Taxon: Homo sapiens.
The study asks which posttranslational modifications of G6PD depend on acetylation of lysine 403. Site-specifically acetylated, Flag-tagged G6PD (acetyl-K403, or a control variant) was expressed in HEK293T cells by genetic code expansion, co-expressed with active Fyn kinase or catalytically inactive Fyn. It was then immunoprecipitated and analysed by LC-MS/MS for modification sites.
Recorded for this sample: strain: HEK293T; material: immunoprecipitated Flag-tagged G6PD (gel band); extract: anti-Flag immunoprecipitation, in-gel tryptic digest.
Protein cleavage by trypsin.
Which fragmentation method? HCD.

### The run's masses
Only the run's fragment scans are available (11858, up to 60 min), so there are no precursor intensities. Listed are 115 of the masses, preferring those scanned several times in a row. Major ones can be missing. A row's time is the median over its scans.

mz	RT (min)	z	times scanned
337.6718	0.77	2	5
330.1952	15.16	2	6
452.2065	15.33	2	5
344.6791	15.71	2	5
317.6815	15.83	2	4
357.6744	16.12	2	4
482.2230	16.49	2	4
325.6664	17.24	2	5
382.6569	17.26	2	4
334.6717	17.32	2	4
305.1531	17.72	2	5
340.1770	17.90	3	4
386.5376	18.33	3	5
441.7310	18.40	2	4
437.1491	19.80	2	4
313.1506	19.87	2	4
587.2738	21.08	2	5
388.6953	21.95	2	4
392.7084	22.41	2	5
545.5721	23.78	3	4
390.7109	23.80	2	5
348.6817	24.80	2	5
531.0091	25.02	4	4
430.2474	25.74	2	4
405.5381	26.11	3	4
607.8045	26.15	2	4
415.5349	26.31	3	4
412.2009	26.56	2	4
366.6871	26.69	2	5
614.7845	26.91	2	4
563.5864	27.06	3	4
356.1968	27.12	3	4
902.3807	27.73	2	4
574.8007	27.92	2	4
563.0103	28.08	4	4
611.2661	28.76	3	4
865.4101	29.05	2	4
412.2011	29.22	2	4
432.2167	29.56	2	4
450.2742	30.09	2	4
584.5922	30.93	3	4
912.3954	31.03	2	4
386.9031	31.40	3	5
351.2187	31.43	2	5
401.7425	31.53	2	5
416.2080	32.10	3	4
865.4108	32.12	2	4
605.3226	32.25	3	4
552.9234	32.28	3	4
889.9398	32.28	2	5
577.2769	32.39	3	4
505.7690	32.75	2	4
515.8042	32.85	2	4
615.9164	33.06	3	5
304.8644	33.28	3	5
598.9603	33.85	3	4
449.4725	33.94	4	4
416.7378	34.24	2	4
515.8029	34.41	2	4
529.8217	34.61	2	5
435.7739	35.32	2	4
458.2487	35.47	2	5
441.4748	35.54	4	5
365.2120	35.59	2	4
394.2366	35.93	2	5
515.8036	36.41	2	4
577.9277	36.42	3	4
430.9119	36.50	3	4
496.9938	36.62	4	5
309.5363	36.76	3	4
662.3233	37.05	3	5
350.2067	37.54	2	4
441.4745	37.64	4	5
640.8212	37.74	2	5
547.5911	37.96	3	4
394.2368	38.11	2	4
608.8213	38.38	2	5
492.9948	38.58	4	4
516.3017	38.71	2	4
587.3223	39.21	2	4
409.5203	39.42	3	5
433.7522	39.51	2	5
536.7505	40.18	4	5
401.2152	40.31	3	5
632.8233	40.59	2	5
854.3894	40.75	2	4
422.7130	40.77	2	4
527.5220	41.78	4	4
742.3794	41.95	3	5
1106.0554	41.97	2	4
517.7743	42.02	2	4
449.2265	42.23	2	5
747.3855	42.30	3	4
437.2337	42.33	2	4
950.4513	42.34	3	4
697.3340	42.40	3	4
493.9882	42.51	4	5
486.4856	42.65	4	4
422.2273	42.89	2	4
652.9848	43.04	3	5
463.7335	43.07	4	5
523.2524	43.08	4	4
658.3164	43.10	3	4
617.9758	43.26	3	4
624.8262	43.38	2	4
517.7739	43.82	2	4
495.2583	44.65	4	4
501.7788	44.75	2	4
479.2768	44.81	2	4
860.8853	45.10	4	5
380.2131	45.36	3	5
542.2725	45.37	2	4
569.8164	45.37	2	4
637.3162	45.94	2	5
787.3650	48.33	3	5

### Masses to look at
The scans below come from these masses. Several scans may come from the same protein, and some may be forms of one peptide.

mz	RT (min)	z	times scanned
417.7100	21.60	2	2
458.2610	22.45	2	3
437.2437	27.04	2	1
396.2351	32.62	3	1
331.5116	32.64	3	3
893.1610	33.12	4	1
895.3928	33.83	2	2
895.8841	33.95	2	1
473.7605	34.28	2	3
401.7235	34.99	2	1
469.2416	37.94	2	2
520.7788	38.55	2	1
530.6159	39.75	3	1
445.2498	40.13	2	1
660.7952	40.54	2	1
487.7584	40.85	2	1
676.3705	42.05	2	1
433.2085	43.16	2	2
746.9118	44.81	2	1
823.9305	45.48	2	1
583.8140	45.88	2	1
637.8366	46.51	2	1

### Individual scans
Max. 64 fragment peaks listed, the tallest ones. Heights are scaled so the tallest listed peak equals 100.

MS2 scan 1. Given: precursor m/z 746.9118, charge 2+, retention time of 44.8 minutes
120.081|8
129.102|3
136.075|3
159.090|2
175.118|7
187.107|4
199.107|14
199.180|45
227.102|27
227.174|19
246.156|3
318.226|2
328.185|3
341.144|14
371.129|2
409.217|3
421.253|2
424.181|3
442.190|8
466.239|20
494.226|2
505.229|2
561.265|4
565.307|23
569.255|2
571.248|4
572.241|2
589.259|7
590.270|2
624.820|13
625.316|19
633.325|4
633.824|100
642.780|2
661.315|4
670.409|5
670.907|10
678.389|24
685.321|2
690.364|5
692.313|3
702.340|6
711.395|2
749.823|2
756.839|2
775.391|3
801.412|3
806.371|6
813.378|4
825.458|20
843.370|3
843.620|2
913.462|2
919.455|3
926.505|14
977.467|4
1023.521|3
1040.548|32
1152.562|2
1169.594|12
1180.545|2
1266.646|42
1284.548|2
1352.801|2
Candidates:
* LLPENTFIVGYAR	near certain
Fragment ions: 120.081 [imm F] | 136.075 [imm Y] | 175.118 [y1] | 199.107 [int. PE-28] | 199.180 [a2] | 227.102 [int. PE] | 227.174 [b2] | 246.156 [y2] | 341.144 [int. PEN] | 409.217 [y3] | 442.190 [int. PENT] | 466.239 [y4] | 565.307 [y5] | 589.259 [int. PENTF] | 624.820 [y11-18(2+)] | 625.316 [y11-17(2+)] | 633.824 [y11(2+)] | 678.389 [y6] | 690.364 [y12(2+)] | 702.340 [int. PENTFI] | 825.458 [y7] | 926.505 [y8] | 1023.521 [y9-17] | 1040.548 [y9] | 1152.562 [y10-17] | 1169.594 [y10] | 1266.646 [y11]

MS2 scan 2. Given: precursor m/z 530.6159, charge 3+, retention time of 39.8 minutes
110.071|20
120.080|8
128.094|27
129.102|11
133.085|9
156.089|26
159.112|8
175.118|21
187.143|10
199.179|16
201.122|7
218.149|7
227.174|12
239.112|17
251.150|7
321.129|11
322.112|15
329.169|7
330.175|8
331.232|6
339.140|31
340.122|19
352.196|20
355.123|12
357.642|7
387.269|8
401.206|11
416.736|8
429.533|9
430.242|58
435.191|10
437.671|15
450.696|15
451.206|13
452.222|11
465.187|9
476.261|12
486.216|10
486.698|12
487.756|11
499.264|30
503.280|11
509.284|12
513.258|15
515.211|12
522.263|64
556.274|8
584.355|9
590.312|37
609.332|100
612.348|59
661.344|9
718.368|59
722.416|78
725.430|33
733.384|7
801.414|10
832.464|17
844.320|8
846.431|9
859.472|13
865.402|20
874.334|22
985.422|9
Candidates:
* THIFIIM[Oxidation]GASGDLAK	near certain
Fragment ions: 110.071 [imm H] | 120.080 [imm F] | 129.102 [y1-18] | 201.122 [y2-17] | 218.149 [y2] | 239.112 [b2] | 331.232 [y3] | 352.196 [b3] | 499.264 [b4] | 503.280 [y5] | 509.284 [precursor-64(3+)] | 584.355 [a5] | 590.312 [y6] | 612.348 [b5] | 661.344 [y7] | 718.368 [y8] | 725.430 [b6] | 865.402 [y9]

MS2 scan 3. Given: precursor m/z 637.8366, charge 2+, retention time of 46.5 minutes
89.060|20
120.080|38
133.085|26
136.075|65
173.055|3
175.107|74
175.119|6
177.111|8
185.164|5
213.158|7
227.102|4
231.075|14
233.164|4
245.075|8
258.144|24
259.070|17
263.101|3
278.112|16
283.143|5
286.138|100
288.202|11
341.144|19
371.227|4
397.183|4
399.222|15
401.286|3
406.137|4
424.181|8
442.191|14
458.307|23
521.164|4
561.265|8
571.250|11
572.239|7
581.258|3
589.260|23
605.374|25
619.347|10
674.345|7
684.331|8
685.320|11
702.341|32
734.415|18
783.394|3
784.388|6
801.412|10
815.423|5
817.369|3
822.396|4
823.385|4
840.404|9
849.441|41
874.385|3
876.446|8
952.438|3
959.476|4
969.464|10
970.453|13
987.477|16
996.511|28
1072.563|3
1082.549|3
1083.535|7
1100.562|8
Candidates:
* DGLLPENTFIVG	near certain
Fragment ions: 120.080 [imm F] | 173.055 [b2] | 175.107 [y2] | 258.144 [a3] | 286.138 [b3] | 341.144 [int. PEN] | 371.227 [a4] | 399.222 [b4] | 442.191 [int. PENT] | 589.260 [int. PENTF] | 702.341 [int. PENTFI] | 822.396 [b8-18] | 823.385 [b8-17] | 840.404 [b8] | 876.446 [y8] | 959.476 [a9] | 969.464 [b9-18] | 970.453 [b9-17] | 987.477 [b9] | 1072.563 [a10] | 1082.549 [b10-18] | 1083.535 [b10-17] | 1100.562 [b10]

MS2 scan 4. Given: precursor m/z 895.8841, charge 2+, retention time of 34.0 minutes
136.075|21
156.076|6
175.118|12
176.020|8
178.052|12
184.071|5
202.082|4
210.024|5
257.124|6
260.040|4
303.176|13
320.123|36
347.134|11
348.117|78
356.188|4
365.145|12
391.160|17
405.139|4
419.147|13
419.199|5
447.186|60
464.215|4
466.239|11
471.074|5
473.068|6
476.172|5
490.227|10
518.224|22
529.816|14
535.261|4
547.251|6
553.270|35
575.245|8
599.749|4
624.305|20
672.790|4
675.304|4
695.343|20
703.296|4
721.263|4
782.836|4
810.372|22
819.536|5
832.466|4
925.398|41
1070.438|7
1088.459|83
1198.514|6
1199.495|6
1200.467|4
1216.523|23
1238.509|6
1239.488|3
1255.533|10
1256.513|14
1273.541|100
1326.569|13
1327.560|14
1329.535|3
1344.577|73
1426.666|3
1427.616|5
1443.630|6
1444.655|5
Candidates: no reliable match

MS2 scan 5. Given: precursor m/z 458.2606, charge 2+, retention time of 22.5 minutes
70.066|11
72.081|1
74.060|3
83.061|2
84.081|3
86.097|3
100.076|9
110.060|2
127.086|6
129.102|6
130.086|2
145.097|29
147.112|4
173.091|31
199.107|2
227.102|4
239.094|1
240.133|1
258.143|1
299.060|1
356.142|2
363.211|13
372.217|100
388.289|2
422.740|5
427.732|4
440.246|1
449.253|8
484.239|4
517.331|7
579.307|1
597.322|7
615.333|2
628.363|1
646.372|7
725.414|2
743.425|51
Candidates:
* ATPEEKLK	near certain
Fragment ions: 70.066 [imm P] | 74.060 [imm T] | 84.081 [imm K-17] | 86.097 [imm L/I] | 129.102 [y1-18] | 130.086 [y1-17] | 145.097 [a2] | 147.112 [y1] | 173.091 [b2] | 199.107 [int. TP] | 227.102 [int. PE] | 240.133 [int. EK-18] | 258.143 [int. EK] | 356.142 [int. PEE] | 363.211 [y6-18(2+)] | 372.217 [y6(2+)] | 388.289 [y3] | 422.740 [y7(2+)] | 449.253 [precursor-18(2+)] | 484.239 [int. PEEK] | 517.331 [y4] | 597.322 [int. PEEKL] | 628.363 [y5-18] | 646.372 [y5] | 725.414 [y6-18] | 743.425 [y6]

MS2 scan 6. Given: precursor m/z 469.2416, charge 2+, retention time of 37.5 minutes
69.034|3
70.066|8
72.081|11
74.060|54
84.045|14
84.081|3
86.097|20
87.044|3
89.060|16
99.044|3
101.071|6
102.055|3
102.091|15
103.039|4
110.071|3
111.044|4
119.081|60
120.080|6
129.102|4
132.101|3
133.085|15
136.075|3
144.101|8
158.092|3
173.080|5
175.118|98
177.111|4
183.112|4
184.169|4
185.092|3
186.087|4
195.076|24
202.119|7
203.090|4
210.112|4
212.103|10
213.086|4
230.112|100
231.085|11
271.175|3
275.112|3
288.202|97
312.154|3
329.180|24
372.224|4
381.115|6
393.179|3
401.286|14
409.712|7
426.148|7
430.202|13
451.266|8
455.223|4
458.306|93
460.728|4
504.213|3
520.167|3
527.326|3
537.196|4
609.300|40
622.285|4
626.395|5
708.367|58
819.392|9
Candidates:
* TQVC[Trioxidation]GILR	very likely
Fragment ions: 72.081 [imm V] | 74.060 [a1] | 84.045 [imm Q-17] | 86.097 [imm L/I] | 101.071 [imm Q] | 158.092 [y1-17] | 175.118 [y1] | 202.119 [a2] | 212.103 [b2-18] | 213.086 [b2-17] | 230.112 [b2] | 271.175 [y2-17] | 288.202 [y2] | 312.154 [b3-17] | 329.180 [b3] | 401.286 [y3] | 458.306 [y4] | 460.728 [precursor-17(2+)] | 520.167 [b5-17] | 537.196 [b5] | 609.300 [y5] | 708.367 [y6] | 819.392 [y7-17]

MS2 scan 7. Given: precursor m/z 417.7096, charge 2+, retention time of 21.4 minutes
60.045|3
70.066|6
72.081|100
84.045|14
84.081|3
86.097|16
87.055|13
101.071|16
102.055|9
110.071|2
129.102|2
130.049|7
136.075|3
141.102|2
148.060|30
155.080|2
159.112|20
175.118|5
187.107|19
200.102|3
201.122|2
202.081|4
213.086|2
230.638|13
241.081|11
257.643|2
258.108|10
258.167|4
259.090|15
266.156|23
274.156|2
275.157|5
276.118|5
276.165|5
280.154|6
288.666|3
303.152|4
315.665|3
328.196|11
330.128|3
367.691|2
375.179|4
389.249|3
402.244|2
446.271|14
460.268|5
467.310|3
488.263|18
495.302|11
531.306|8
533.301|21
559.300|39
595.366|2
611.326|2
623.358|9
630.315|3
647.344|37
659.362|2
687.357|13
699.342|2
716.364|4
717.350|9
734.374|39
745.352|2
Candidates:
* ARM[Oxidation]LAQE	very likely
Fragment ions: 84.045 [imm E-18] | 86.097 [imm L/I] | 101.071 [imm Q] | 102.055 [imm E] | 130.049 [y1-18] | 148.060 [y1] | 258.108 [y2-18] | 259.090 [y2-17] | 276.118 [y2] | 280.154 [b5(2+)] | 330.128 [y3-17] | 375.179 [b3] | 460.268 [a4] | 488.263 [b4] | 495.302 [b5-64] | 531.306 [a5] | 559.300 [b5] | 623.358 [b6-64] | 659.362 [a6] | 687.357 [b6]

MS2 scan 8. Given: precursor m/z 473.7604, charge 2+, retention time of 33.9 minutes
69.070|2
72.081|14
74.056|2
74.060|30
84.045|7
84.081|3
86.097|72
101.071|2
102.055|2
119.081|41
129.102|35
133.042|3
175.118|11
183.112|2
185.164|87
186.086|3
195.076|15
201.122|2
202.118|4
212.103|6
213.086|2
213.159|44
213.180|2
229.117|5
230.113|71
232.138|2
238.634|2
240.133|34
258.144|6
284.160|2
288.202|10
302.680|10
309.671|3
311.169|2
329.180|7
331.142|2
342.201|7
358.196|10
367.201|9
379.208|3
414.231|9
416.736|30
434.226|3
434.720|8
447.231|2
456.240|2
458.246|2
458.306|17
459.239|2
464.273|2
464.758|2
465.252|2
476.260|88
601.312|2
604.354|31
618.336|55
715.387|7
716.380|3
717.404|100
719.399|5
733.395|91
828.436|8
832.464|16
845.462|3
Relative to scan 6, this peptide measures about 9.04 Da heavier. The peaks in common include scan 6's b2, b3, y1, y2 and y4. Moved by the same mass: scan 6's y5 to 618.336, y6 to 717.404.
Candidates:
* TQVC[Carbamidomethyl]GILR	near certain
Fragment ions: 72.081 [imm V] | 74.060 [a1] | 84.045 [imm Q-17] | 86.097 [imm L/I] | 101.071 [imm Q] | 133.042 [imm C(cam)] | 175.118 [y1] | 202.118 [a2] | 212.103 [b2-18] | 213.086 [b2-17] | 230.113 [b2] | 288.202 [y2] | 309.671 [y5(2+)] | 311.169 [b3-18] | 329.180 [b3] | 331.142 [int. C[Carbamidomethyl]GI] | 458.306 [y4] | 464.758 [precursor-18(2+)] | 601.312 [y5-17] | 618.336 [y5] | 717.404 [y6] | 828.436 [y7-17] | 845.462 [y7]

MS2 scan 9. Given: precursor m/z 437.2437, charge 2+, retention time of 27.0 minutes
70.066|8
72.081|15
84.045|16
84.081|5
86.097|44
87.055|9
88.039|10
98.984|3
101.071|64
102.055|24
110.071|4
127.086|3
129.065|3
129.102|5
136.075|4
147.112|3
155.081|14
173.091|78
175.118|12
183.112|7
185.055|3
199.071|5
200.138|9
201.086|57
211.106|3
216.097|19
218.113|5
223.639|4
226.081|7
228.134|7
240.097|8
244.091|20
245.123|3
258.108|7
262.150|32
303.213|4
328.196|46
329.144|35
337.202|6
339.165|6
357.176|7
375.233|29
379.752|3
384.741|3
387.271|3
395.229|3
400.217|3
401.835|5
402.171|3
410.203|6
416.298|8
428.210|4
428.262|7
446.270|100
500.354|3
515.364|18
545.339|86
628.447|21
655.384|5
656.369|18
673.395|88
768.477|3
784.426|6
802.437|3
Candidates:
* AEQVALSR	near certain
Fragment ions: 72.081 [imm V] | 84.045 [imm E-18] | 86.097 [imm L/I] | 101.071 [imm Q] | 102.055 [imm E] | 173.091 [a2] | 175.118 [y1] | 200.138 [int. QV-28] | 201.086 [b2] | 223.639 [y4(2+)] | 228.134 [int. QV] | 240.097 [int. EQ-18] | 245.123 [y2-17] | 258.108 [int. EQ] | 262.150 [y2] | 328.196 [y6-18(2+)] | 329.144 [b3] | 337.202 [y6(2+)] | 339.165 [int. EQV-18] | 357.176 [int. EQV] | 375.233 [y3] | 400.217 [a4] | 410.203 [b4-18] | 428.210 [b4] | 428.262 [y4-18] | 446.270 [y4] | 545.339 [y5] | 655.384 [y6-18] | 656.369 [y6-17] | 673.395 [y6] | 784.426 [y7-18] | 802.437 [y7]

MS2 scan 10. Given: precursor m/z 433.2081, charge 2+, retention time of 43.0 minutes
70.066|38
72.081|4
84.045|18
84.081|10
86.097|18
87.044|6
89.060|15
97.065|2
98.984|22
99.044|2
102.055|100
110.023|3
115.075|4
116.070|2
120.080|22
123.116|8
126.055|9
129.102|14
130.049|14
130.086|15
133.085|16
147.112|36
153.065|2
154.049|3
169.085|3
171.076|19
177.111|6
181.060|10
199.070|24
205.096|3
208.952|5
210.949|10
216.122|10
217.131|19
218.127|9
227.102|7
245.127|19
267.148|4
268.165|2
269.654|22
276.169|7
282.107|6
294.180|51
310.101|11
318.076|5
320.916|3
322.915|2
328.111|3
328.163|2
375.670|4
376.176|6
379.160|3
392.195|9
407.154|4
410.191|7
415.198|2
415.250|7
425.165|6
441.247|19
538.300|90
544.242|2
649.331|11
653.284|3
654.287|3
Candidates:
* [Gln->pyro-Glu]-QSEPFFK	near certain
Fragment ions: 70.066 [imm P] | 84.045 [a1] | 84.081 [imm K-17] | 102.055 [imm E] | 120.080 [imm F] | 129.102 [y1-18] | 130.086 [y1-17] | 147.112 [y1] | 171.076 [a2] | 181.060 [b2-18] | 199.070 [b2] | 217.131 [int. PF-28] | 227.102 [int. EP] | 245.127 [int. PF] | 269.654 [y4(2+)] | 276.169 [y2-18] | 294.180 [y2] | 310.101 [b3-18] | 328.111 [b3] | 392.195 [int. PFF] | 407.154 [b4-18] | 425.165 [b4] | 441.247 [y3] | 538.300 [y4] | 649.331 [y5-18]

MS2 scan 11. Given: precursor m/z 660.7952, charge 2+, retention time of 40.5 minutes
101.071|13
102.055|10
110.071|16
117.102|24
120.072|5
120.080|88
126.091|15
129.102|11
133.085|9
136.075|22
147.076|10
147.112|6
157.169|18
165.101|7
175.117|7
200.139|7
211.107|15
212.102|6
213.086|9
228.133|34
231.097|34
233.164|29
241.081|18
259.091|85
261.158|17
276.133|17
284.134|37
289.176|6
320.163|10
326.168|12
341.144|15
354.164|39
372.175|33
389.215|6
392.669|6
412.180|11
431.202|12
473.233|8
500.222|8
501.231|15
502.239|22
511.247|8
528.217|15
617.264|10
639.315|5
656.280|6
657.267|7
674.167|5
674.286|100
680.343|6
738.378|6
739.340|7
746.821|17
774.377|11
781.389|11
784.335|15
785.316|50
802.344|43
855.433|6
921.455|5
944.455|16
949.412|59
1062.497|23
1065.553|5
Candidates:
* EELFQGDAFHQ	near certain
Fragment ions: 101.071 [imm Q] | 102.055 [a1] | 110.071 [imm H] | 120.080 [imm F] | 147.076 [y1] | 231.097 [a2] | 233.164 [int. LF-28] | 241.081 [b2-18] | 259.091 [b2] | 261.158 [int. LF] | 276.133 [int. FQ] | 284.134 [y2] | 354.164 [b3-18] | 372.175 [b3] | 389.215 [int. LFQ] | 392.669 [y7-18(2+)] | 431.202 [y3] | 501.231 [b4-18] | 502.239 [y4] | 617.264 [y5] | 656.280 [y6-18] | 674.286 [y6] | 784.335 [y7-18] | 785.316 [y7-17] | 802.344 [y7] | 949.412 [y8] | 1062.497 [y9]

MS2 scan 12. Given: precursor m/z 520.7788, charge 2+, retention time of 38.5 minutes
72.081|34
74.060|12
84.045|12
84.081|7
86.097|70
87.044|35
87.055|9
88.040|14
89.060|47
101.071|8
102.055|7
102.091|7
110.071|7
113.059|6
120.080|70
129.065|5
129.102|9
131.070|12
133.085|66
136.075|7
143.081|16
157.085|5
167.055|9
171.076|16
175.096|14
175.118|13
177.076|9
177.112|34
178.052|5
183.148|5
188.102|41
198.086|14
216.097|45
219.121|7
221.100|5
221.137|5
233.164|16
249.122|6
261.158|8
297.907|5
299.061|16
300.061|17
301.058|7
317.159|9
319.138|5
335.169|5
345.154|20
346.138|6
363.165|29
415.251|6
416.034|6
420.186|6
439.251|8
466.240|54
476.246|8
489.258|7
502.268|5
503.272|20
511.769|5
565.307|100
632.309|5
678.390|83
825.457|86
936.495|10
Against scan 1, the neutral mass is about 452.27 Da lighter. The peaks in common include that scan's y1, y4, y5, y6 and y7.
Candidates:
* NTFIVGYAR	near certain
Fragment ions: 72.081 [imm V] | 74.060 [imm T] | 86.097 [imm L/I] | 87.055 [a1] | 120.080 [imm F] | 136.075 [imm Y] | 175.118 [y1] | 188.102 [a2] | 198.086 [b2-18] | 216.097 [b2] | 233.164 [int. FI-28] | 249.122 [int. TF] | 261.158 [int. FI] | 335.169 [a3] | 345.154 [b3-18] | 346.138 [b3-17] | 363.165 [b3] | 466.240 [y4] | 476.246 [b4] | 511.769 [precursor-18(2+)] | 565.307 [y5] | 678.390 [y6] | 825.457 [y7]

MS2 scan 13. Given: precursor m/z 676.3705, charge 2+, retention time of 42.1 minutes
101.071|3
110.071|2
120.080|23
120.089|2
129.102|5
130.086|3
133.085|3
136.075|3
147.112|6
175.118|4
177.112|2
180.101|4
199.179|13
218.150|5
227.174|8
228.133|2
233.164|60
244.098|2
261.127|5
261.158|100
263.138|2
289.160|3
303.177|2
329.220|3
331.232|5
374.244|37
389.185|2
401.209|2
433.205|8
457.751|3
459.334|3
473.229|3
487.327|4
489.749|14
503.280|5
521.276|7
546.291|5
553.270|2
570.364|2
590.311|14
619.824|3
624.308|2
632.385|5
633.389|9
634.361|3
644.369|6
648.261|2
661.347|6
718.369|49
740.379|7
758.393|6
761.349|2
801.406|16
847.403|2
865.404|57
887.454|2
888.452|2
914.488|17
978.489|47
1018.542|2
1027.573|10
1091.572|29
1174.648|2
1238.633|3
Compared with scan 2, the neutral mass is about 238.10 Da lighter. The peaks in common include scan 2's y2, y3, y5, y6, y7, y8 and y9. Moved by the same mass: scan 2's b4 to 261.158 (b2 here), b5 to 374.244 (b3 here), b6 to 487.327 (b4 here).
Candidates:
* IFIIM[Oxidation]GASGDLAK	near certain
Fragment ions: 120.080 [imm F] | 129.102 [y1-18] | 130.086 [y1-17] | 147.112 [y1] | 199.179 [int. II-28] | 218.150 [y2] | 227.174 [int. II] | 233.164 [a2] | 261.127 [int. IM[Oxidation]] | 261.158 [b2] | 331.232 [y3] | 374.244 [b3] | 389.185 [int. IM[Oxidation]GA] | 401.209 [y9-64(2+)] | 433.205 [y9(2+)] | 457.751 [y10-64(2+)] | 459.334 [a4] | 487.327 [b4] | 489.749 [y10(2+)] | 503.280 [y5] | 521.276 [int. FIIM[Oxidation]] | 546.291 [y11(2+)] | 570.364 [b5-64] | 590.311 [y6] | 619.824 [y12(2+)] | 634.361 [b5] | 644.369 [precursor-64(2+)] | 661.347 [y7] | 718.369 [y8] | 801.406 [y9-64] | 847.403 [y9-18] | 865.404 [y9] | 888.452 [b9-18] | 914.488 [y10-64] | 978.489 [y10] | 1027.573 [y11-64] | 1091.572 [y11] | 1174.648 [y12-64] | 1238.633 [y12]

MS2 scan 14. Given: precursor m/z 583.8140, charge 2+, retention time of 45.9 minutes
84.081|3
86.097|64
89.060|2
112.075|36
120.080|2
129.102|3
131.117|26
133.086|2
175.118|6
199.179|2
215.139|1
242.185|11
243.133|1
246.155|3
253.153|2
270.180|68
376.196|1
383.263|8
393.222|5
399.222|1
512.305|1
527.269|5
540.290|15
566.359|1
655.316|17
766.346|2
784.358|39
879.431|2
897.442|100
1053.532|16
Candidates:
* LK[Formyl]LEDFFAR	very likely
Fragment ions: 86.097 [imm L/I] | 120.080 [imm F] | 175.118 [y1] | 215.139 [int. LE-28] | 242.185 [a2] | 243.133 [int. LE] | 246.155 [y2] | 253.153 [b2-17] | 270.180 [b2] | 376.196 [y3-17] | 383.263 [b3] | 393.222 [y3] | 399.222 [int. K[Formyl]LE] | 512.305 [b4] | 527.269 [y8(2+)] | 540.290 [y4] | 655.316 [y5] | 766.346 [y6-18] | 784.358 [y6] | 879.431 [y7-18] | 897.442 [y7] | 1053.532 [y8]

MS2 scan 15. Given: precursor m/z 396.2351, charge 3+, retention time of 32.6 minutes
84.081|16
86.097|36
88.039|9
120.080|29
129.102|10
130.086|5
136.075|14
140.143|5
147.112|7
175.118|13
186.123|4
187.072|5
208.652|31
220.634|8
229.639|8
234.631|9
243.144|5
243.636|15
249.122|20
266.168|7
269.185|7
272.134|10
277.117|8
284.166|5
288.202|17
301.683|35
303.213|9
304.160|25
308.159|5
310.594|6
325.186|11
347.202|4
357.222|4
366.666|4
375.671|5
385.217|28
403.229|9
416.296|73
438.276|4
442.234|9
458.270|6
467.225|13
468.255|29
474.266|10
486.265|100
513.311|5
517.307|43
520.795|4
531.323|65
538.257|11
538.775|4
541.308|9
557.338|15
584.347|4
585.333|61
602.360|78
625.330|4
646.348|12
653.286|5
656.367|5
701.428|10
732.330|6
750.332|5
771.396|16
Candidates:
* [Formyl]-SRLTVADIRK	toss-up
* S[Formyl]RLTVADIRK	long shot
Fragment ions under the best match: 84.081 [imm K-17] | 86.097 [imm L/I] | 88.039 [a1] | 129.102 [y1-18] | 130.086 [y1-17] | 147.112 [y1] | 187.072 [int. AD] | 208.652 [y3(2+)] | 234.631 [b4-18(2+)] | 243.636 [b4(2+)] | 266.168 [y4(2+)] | 272.134 [b2] | 284.166 [b5-18(2+)] | 301.683 [y5(2+)] | 303.213 [y2] | 357.222 [a3] | 385.217 [b3] | 416.296 [y3] | 458.270 [a4] | 468.255 [b4-18] | 486.265 [b4] | 513.311 [y4-18] | 520.795 [b9(2+)] | 531.323 [y4] | 557.338 [a5] | 584.347 [y5-18] | 585.333 [b5] | 602.360 [y5] | 656.367 [b6] | 701.428 [y6] | 771.396 [b7]

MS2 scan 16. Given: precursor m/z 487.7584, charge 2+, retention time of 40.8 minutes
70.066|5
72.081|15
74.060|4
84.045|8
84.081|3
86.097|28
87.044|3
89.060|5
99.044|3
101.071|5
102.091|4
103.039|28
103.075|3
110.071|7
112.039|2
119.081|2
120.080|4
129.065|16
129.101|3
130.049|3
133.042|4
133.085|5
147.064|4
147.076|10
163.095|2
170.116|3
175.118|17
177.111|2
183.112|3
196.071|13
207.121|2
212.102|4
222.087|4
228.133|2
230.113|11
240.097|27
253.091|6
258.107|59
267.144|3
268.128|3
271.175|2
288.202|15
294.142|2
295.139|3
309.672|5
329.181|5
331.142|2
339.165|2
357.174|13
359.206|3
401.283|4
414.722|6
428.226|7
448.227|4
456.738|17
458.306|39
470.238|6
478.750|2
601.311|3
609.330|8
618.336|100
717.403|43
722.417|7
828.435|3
Compared with scan 8, the neutral mass is about 28.00 Da heavier. Shared peaks include that scan's y1, y2, y4, y5, y5(2+) and y6. Moved by the same mass: that scan's b2 to 258.107, b3 to 357.174.
Candidates:
* [Formyl]-TQVC[Carbamidomethyl]GILR	likely
* T[Formyl]QVC[Carbamidomethyl]GILR	long shot
Fragment ions under the best match: 72.081 [imm V] | 74.060 [imm T] | 84.045 [imm Q-17] | 86.097 [imm L/I] | 101.071 [imm Q] | 130.049 [b1] | 133.042 [imm C(cam)] | 175.118 [y1] | 228.133 [int. QV] | 230.113 [a2] | 240.097 [b2-18] | 258.107 [b2] | 271.175 [y2-17] | 288.202 [y2] | 309.672 [y5(2+)] | 329.181 [a3] | 331.142 [int. C[Carbamidomethyl]GI] | 339.165 [b3-18] | 357.174 [b3] | 359.206 [y6(2+)] | 401.283 [y3] | 414.722 [y7-17(2+)] | 458.306 [y4] | 478.750 [precursor-18(2+)] | 601.311 [y5-17] | 618.336 [y5] | 717.403 [y6] | 828.435 [y7-17]

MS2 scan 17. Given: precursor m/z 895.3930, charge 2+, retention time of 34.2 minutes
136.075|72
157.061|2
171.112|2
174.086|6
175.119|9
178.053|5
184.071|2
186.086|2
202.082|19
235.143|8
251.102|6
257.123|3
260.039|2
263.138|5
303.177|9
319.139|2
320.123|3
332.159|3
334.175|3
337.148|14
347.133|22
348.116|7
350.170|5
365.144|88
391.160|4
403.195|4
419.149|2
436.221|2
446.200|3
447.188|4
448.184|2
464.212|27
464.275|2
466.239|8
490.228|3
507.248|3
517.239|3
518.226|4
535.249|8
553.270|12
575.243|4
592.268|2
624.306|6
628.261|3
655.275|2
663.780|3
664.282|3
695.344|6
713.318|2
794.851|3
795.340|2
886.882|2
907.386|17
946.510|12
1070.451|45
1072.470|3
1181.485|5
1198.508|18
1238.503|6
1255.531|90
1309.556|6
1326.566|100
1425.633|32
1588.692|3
Candidates:
* NSYVAGQYD[Dehydrated]DAASYQR	toss-up
* NSYVAGQYDD[Dehydrated]AASYQR	toss-up
Fragment ions under the best match: 136.075 [imm Y] | 171.112 [int. VA] | 174.086 [a2] | 175.119 [y1] | 184.071 [b2-18] | 186.086 [int. GQ] | 202.082 [b2] | 235.143 [int. YV-28] | 251.102 [int. SY] | 257.123 [int. AGQ] | 263.138 [int. YV] | 303.177 [y2] | 332.159 [int. SYV-18] | 334.175 [int. YVA] | 337.148 [a3] | 347.133 [b3-18] | 348.116 [b3-17] | 350.170 [int. SYV] | 365.144 [b3] | 446.200 [b4-18] | 447.188 [b4-17] | 464.212 [b4] | 466.239 [y3] | 517.239 [b5-18] | 518.226 [b5-17] | 535.249 [b5] | 553.270 [y4] | 575.243 [b6-17] | 592.268 [b6] | 624.306 [y5] | 655.275 [y12-17(2+)] | 663.780 [y12(2+)] | 664.282 [y12(2+) iso1] | 695.344 [y6] | 713.318 [y13(2+)] | 794.851 [y14(2+)] | 886.882 [precursor-17(2+)] | 907.386 [y8] | 1070.451 [y9] | 1181.485 [y10-17] | 1198.508 [y10] | 1238.503 [y11-17] | 1255.531 [y11] | 1326.566 [y12] | 1425.633 [y13] | 1588.692 [y14]

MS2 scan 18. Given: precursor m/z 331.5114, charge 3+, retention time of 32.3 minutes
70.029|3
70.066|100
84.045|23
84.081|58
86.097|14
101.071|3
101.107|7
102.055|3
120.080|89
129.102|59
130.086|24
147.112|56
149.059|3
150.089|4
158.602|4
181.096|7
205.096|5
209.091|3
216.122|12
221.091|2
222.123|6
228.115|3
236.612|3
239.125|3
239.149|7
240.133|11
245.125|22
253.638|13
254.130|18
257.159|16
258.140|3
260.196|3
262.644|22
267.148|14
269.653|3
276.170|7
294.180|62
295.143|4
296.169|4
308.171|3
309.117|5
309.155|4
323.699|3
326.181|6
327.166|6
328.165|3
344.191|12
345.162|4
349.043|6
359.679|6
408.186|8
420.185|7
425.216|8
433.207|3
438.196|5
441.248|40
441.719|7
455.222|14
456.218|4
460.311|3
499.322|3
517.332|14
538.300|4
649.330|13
Against scan 10, this peptide measures about 127.11 Da heavier. The peaks in common include scan 10's y1, y2, y3, y4 and y4(2+). Moved by the same mass: that scan's b3 to 455.222 (b4 here).
Candidates:
* KQSE[Dehydrated]PFFK	likely
* KQS[Dehydrated]EPFFK	long shot
Fragment ions under the best match: 70.066 [imm P] | 84.045 [imm Q-17] | 84.081 [imm K-17] | 101.071 [imm Q] | 101.107 [a1] | 120.080 [b2-18(2+)] | 129.102 [y1-18] | 130.086 [y1-17] | 147.112 [y1] | 181.096 [int. E[Dehydrated]P-28] | 209.091 [int. E[Dehydrated]P] | 228.115 [b4(2+)] | 239.149 [b2-18] | 240.133 [b2-17] | 245.125 [int. PF] | 257.159 [b2] | 267.148 [int. FF-28] | 269.653 [y4(2+)] | 276.170 [y2-18] | 294.180 [y2] | 295.143 [int. FF] | 326.181 [b3-18] | 327.166 [b3-17] | 344.191 [b3] | 359.679 [y6-18(2+)] | 438.196 [b4-17] | 441.248 [y3] | 455.222 [b4] | 538.300 [y4] | 649.330 [y5]

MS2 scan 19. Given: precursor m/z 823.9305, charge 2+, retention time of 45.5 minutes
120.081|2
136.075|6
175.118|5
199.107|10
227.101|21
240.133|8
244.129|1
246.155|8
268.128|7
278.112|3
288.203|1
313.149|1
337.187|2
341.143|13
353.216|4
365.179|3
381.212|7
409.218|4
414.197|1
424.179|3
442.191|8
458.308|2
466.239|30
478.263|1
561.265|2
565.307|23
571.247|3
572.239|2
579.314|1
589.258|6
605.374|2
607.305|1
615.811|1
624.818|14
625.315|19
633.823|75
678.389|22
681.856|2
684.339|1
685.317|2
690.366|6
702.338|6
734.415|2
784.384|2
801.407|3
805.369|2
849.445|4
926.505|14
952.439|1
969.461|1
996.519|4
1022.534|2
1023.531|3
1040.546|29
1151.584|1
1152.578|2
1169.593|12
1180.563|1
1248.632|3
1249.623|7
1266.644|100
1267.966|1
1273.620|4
Against scan 1, the neutral mass is about 154.04 Da heavier. The peaks in common include that scan's y5, y6, y8, y9, y10, y11, y11(2+) and y12(2+). Moved by the same mass: scan 1's b2 to 381.212 (b4 here).
Candidates:
* D[Dehydrated]GLLPENTFIVGYAR	very likely
Fragment ions: 120.081 [imm F] | 136.075 [imm Y] | 175.118 [y1] | 199.107 [int. PE-28] | 227.101 [int. PE] | 240.133 [a3] | 246.155 [y2] | 268.128 [b3] | 341.143 [int. PEN] | 353.216 [a4] | 381.212 [b4] | 409.218 [y3] | 442.191 [int. PENT] | 466.239 [y4] | 478.263 [b5] | 565.307 [y5] | 579.314 [a6] | 589.258 [int. PENTF] | 607.305 [b6] | 624.818 [y11-18(2+)] | 625.315 [y11-17(2+)] | 633.823 [y11(2+)] | 678.389 [y6] | 681.856 [y12-17(2+)] | 690.366 [y12(2+)] | 702.338 [int. PENTFI] | 805.369 [b8-17] | 926.505 [y8] | 952.439 [b9-17] | 969.461 [b9] | 1022.534 [y9-18] | 1040.546 [y9] | 1151.584 [y10-18] | 1152.578 [y10-18 iso1] | 1169.593 [y10] | 1248.632 [y11-18] | 1249.623 [y11-17] | 1266.644 [y11]

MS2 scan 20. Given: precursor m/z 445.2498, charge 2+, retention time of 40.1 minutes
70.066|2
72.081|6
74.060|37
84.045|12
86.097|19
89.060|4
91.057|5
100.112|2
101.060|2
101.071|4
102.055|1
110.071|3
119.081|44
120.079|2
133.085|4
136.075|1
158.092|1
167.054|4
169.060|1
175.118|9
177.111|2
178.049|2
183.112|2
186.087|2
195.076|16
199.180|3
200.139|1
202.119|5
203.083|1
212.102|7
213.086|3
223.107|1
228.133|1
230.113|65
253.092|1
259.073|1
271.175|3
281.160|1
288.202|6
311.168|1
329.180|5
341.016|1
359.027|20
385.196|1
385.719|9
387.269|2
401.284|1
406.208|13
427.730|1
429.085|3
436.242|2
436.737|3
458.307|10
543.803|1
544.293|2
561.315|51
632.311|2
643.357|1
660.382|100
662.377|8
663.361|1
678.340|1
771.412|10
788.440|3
Against scan 8, the neutral mass is about 57.02 Da lighter. Shared peaks include scan 8's b2, b3, y1, y2 and y4. Shifted by that mass, divided by the ion's charge: that scan's y5 to 561.315, y5(2+) to 281.160, y6 to 660.382, y7 to 788.440.
Candidates:
* TQVCGILR	near certain
Fragment ions: 72.081 [imm V] | 74.060 [a1] | 84.045 [imm Q-17] | 86.097 [imm L/I] | 101.071 [imm Q] | 158.092 [y1-17] | 175.118 [y1] | 200.139 [int. QV-28] | 202.119 [a2] | 203.083 [int. VC] | 212.102 [b2-18] | 213.086 [b2-17] | 228.133 [int. QV] | 230.113 [b2] | 271.175 [y2-17] | 281.160 [y5(2+)] | 288.202 [y2] | 311.168 [b3-18] | 329.180 [b3] | 401.284 [y3] | 436.242 [precursor-18(2+)] | 436.737 [precursor-17(2+)] | 458.307 [y4] | 544.293 [y5-17] | 561.315 [y5] | 643.357 [y6-17] | 660.382 [y6] | 771.412 [y7-17] | 788.440 [y7]

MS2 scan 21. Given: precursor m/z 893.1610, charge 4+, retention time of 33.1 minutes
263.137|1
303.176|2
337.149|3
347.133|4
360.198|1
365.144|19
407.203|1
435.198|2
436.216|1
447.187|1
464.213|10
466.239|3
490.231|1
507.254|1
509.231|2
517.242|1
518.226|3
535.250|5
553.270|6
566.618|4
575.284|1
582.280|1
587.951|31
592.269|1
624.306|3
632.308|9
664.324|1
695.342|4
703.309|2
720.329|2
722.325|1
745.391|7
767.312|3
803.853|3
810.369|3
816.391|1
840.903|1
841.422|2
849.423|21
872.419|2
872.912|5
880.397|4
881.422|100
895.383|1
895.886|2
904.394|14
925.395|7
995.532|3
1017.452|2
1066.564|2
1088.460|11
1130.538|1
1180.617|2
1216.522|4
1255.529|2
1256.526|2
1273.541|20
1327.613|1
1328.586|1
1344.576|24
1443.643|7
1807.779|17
Candidates:
* NSYVAGQYDDAASYQRLN[Deamidated]SHM[Oxidation]NALHLGSQANR at M+1	likely
* NSYVAGQYDDAASYQ[Deamidated]RLNSHM[Oxidation]NALHLGSQANR at M+1	long shot
* NSYVAGQYDDAASYQRLNSHM[Oxidation]NALHLGSQANR at M+2	long shot
Fragment ions under the best match: 263.137 [int. YV] | 337.149 [a3] | 347.133 [b3-18] | 360.198 [y3] | 365.144 [b3] | 436.216 [a4] | 447.187 [b4-17] | 464.213 [b4] | 507.254 [a5] | 517.242 [b5-18] | 518.226 [b5-17] | 535.250 [b5] | 575.284 [y5] | 592.269 [b6] | 632.308 [y6] | 664.324 [y12(2+)] | 703.309 [b7-17] | 720.329 [b7] | 745.391 [y7] | 881.422 [y16-18(2+)] | 895.383 [b16(2+)] | 895.886 [b16(2+) iso1] | 995.532 [y9] | 1066.564 [y10] | 1180.617 [y11] | 1255.529 [b12] | 1256.526 [b12 iso1]

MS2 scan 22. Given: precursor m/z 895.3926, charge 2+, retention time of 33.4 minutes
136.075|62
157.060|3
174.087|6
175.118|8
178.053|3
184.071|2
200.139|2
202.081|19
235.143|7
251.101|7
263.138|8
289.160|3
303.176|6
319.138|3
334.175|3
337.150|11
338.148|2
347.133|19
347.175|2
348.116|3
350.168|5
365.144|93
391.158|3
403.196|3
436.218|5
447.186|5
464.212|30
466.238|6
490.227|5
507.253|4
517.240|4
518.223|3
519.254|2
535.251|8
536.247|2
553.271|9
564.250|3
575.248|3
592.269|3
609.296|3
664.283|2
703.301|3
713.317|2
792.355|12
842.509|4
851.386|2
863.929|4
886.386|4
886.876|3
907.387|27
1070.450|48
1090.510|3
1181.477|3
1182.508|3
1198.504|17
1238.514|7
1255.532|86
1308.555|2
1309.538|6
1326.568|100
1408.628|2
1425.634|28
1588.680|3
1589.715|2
Candidates:
* NSYVAGQYDD[Dehydrated]AASYQR	very likely
Fragment ions: 136.075 [imm Y] | 174.087 [a2] | 175.118 [y1] | 184.071 [b2-18] | 202.081 [b2] | 235.143 [int. YV-28] | 251.101 [int. SY] | 263.138 [int. YV] | 303.176 [y2] | 334.175 [int. YVA] | 337.150 [a3] | 347.133 [b3-18] | 348.116 [b3-17] | 350.168 [int. SYV] | 365.144 [b3] | 436.218 [a4] | 447.186 [b4-17] | 464.212 [b4] | 466.238 [y3] | 507.253 [a5] | 517.240 [b5-18] | 518.223 [b5-17] | 535.251 [b5] | 536.247 [y4-17] | 553.271 [y4] | 575.248 [b6-17] | 592.269 [b6] | 703.301 [b7-17] | 713.317 [y13(2+)] | 792.355 [y7] | 886.386 [precursor-18(2+)] | 886.876 [precursor-17(2+)] | 907.387 [y8] | 1070.450 [y9] | 1181.477 [y10-17] | 1198.504 [y10] | 1255.532 [y11] | 1308.555 [y12-18] | 1309.538 [y12-17] | 1326.568 [y12] | 1425.634 [y13]

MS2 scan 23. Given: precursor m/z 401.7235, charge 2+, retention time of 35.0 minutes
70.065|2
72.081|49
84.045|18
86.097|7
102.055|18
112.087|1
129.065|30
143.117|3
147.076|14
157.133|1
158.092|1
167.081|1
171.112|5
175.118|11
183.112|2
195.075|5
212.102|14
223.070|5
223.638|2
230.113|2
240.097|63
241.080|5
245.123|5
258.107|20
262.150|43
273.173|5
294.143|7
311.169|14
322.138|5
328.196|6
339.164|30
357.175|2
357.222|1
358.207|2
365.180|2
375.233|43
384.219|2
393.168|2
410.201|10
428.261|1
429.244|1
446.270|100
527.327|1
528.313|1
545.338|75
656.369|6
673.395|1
Compared with scan 9, this peptide measures about 71.04 Da lighter. Recurring here: scan 9's y1, y2, y3, y4, y4(2+), y5 and y6. Shifted by that mass: that scan's b3 to 258.107 (b2 here), b4 to 357.175 (b3 here).
Candidates:
* EQVALSR	near certain
Fragment ions: 72.081 [imm V] | 84.045 [imm E-18] | 86.097 [imm L/I] | 102.055 [a1] | 112.087 [imm R-17] | 143.117 [int. VA-28] | 158.092 [y1-17] | 171.112 [int. VA] | 175.118 [y1] | 223.638 [y4(2+)] | 230.113 [a2] | 240.097 [b2-18] | 241.080 [b2-17] | 245.123 [y2-17] | 258.107 [b2] | 262.150 [y2] | 273.173 [y5(2+)] | 328.196 [y6-18(2+)] | 339.164 [b3-18] | 357.175 [b3] | 357.222 [y3-18] | 358.207 [y3-17] | 375.233 [y3] | 410.201 [b4-18] | 428.261 [y4-18] | 429.244 [y4-17] | 446.270 [y4] | 527.327 [y5-18] | 528.313 [y5-17] | 545.338 [y5] | 656.369 [y6-17] | 673.395 [y6]

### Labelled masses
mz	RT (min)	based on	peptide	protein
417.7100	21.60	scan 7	ARM[Oxidation]LAQE	CALML5, a contaminant
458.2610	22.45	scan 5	ATPEEKLK	G6PD
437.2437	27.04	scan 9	AEQVALSR	G6PD
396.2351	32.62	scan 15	[Formyl]-SRLTVADIRK (site uncertain)	G6PD
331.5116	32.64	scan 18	KQSE[Dehydrated]PFFK (site uncertain)	G6PD
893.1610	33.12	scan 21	NSYVAGQYDDAASYQRLN[Deamidated]SHM[Oxidation]NALHLGSQANR at M+1 (uncertain)	G6PD
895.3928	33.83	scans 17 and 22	NSYVAGQYDD[Dehydrated]AASYQR	G6PD
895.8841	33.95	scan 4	not assigned	-
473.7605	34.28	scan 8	TQVC[Carbamidomethyl]GILR	G6PD
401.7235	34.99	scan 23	EQVALSR	G6PD
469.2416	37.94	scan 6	TQVC[Trioxidation]GILR	G6PD
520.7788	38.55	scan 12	NTFIVGYAR	G6PD
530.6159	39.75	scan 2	THIFIIM[Oxidation]GASGDLAK	G6PD
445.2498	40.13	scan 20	TQVCGILR	G6PD
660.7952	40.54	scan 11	EELFQGDAFHQ	G6PD
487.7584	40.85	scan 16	[Formyl]-TQVC[Carbamidomethyl]GILR (site uncertain)	G6PD
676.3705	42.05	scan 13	IFIIM[Oxidation]GASGDLAK	G6PD
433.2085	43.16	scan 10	[Gln->pyro-Glu]-QSEPFFK	G6PD
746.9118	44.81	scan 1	LLPENTFIVGYAR	G6PD
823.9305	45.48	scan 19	D[Dehydrated]GLLPENTFIVGYAR	G6PD
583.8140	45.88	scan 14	LK[Formyl]LEDFFAR	G6PD
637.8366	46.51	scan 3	DGLLPENTFIVG	G6PD

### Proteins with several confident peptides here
- Scans 1, 2, 3, 5, 6, 8, 9, 10, 11, 12, 13, 14, 15, 16, 17, 18, 19, 20, 21, 22 and 23: 17 peptides of Glucose-6-phosphate 1-dehydrogenase (G6PD, P11413). These scans cover residues 2-28, 31-45 and 58-136 of its 515 residues.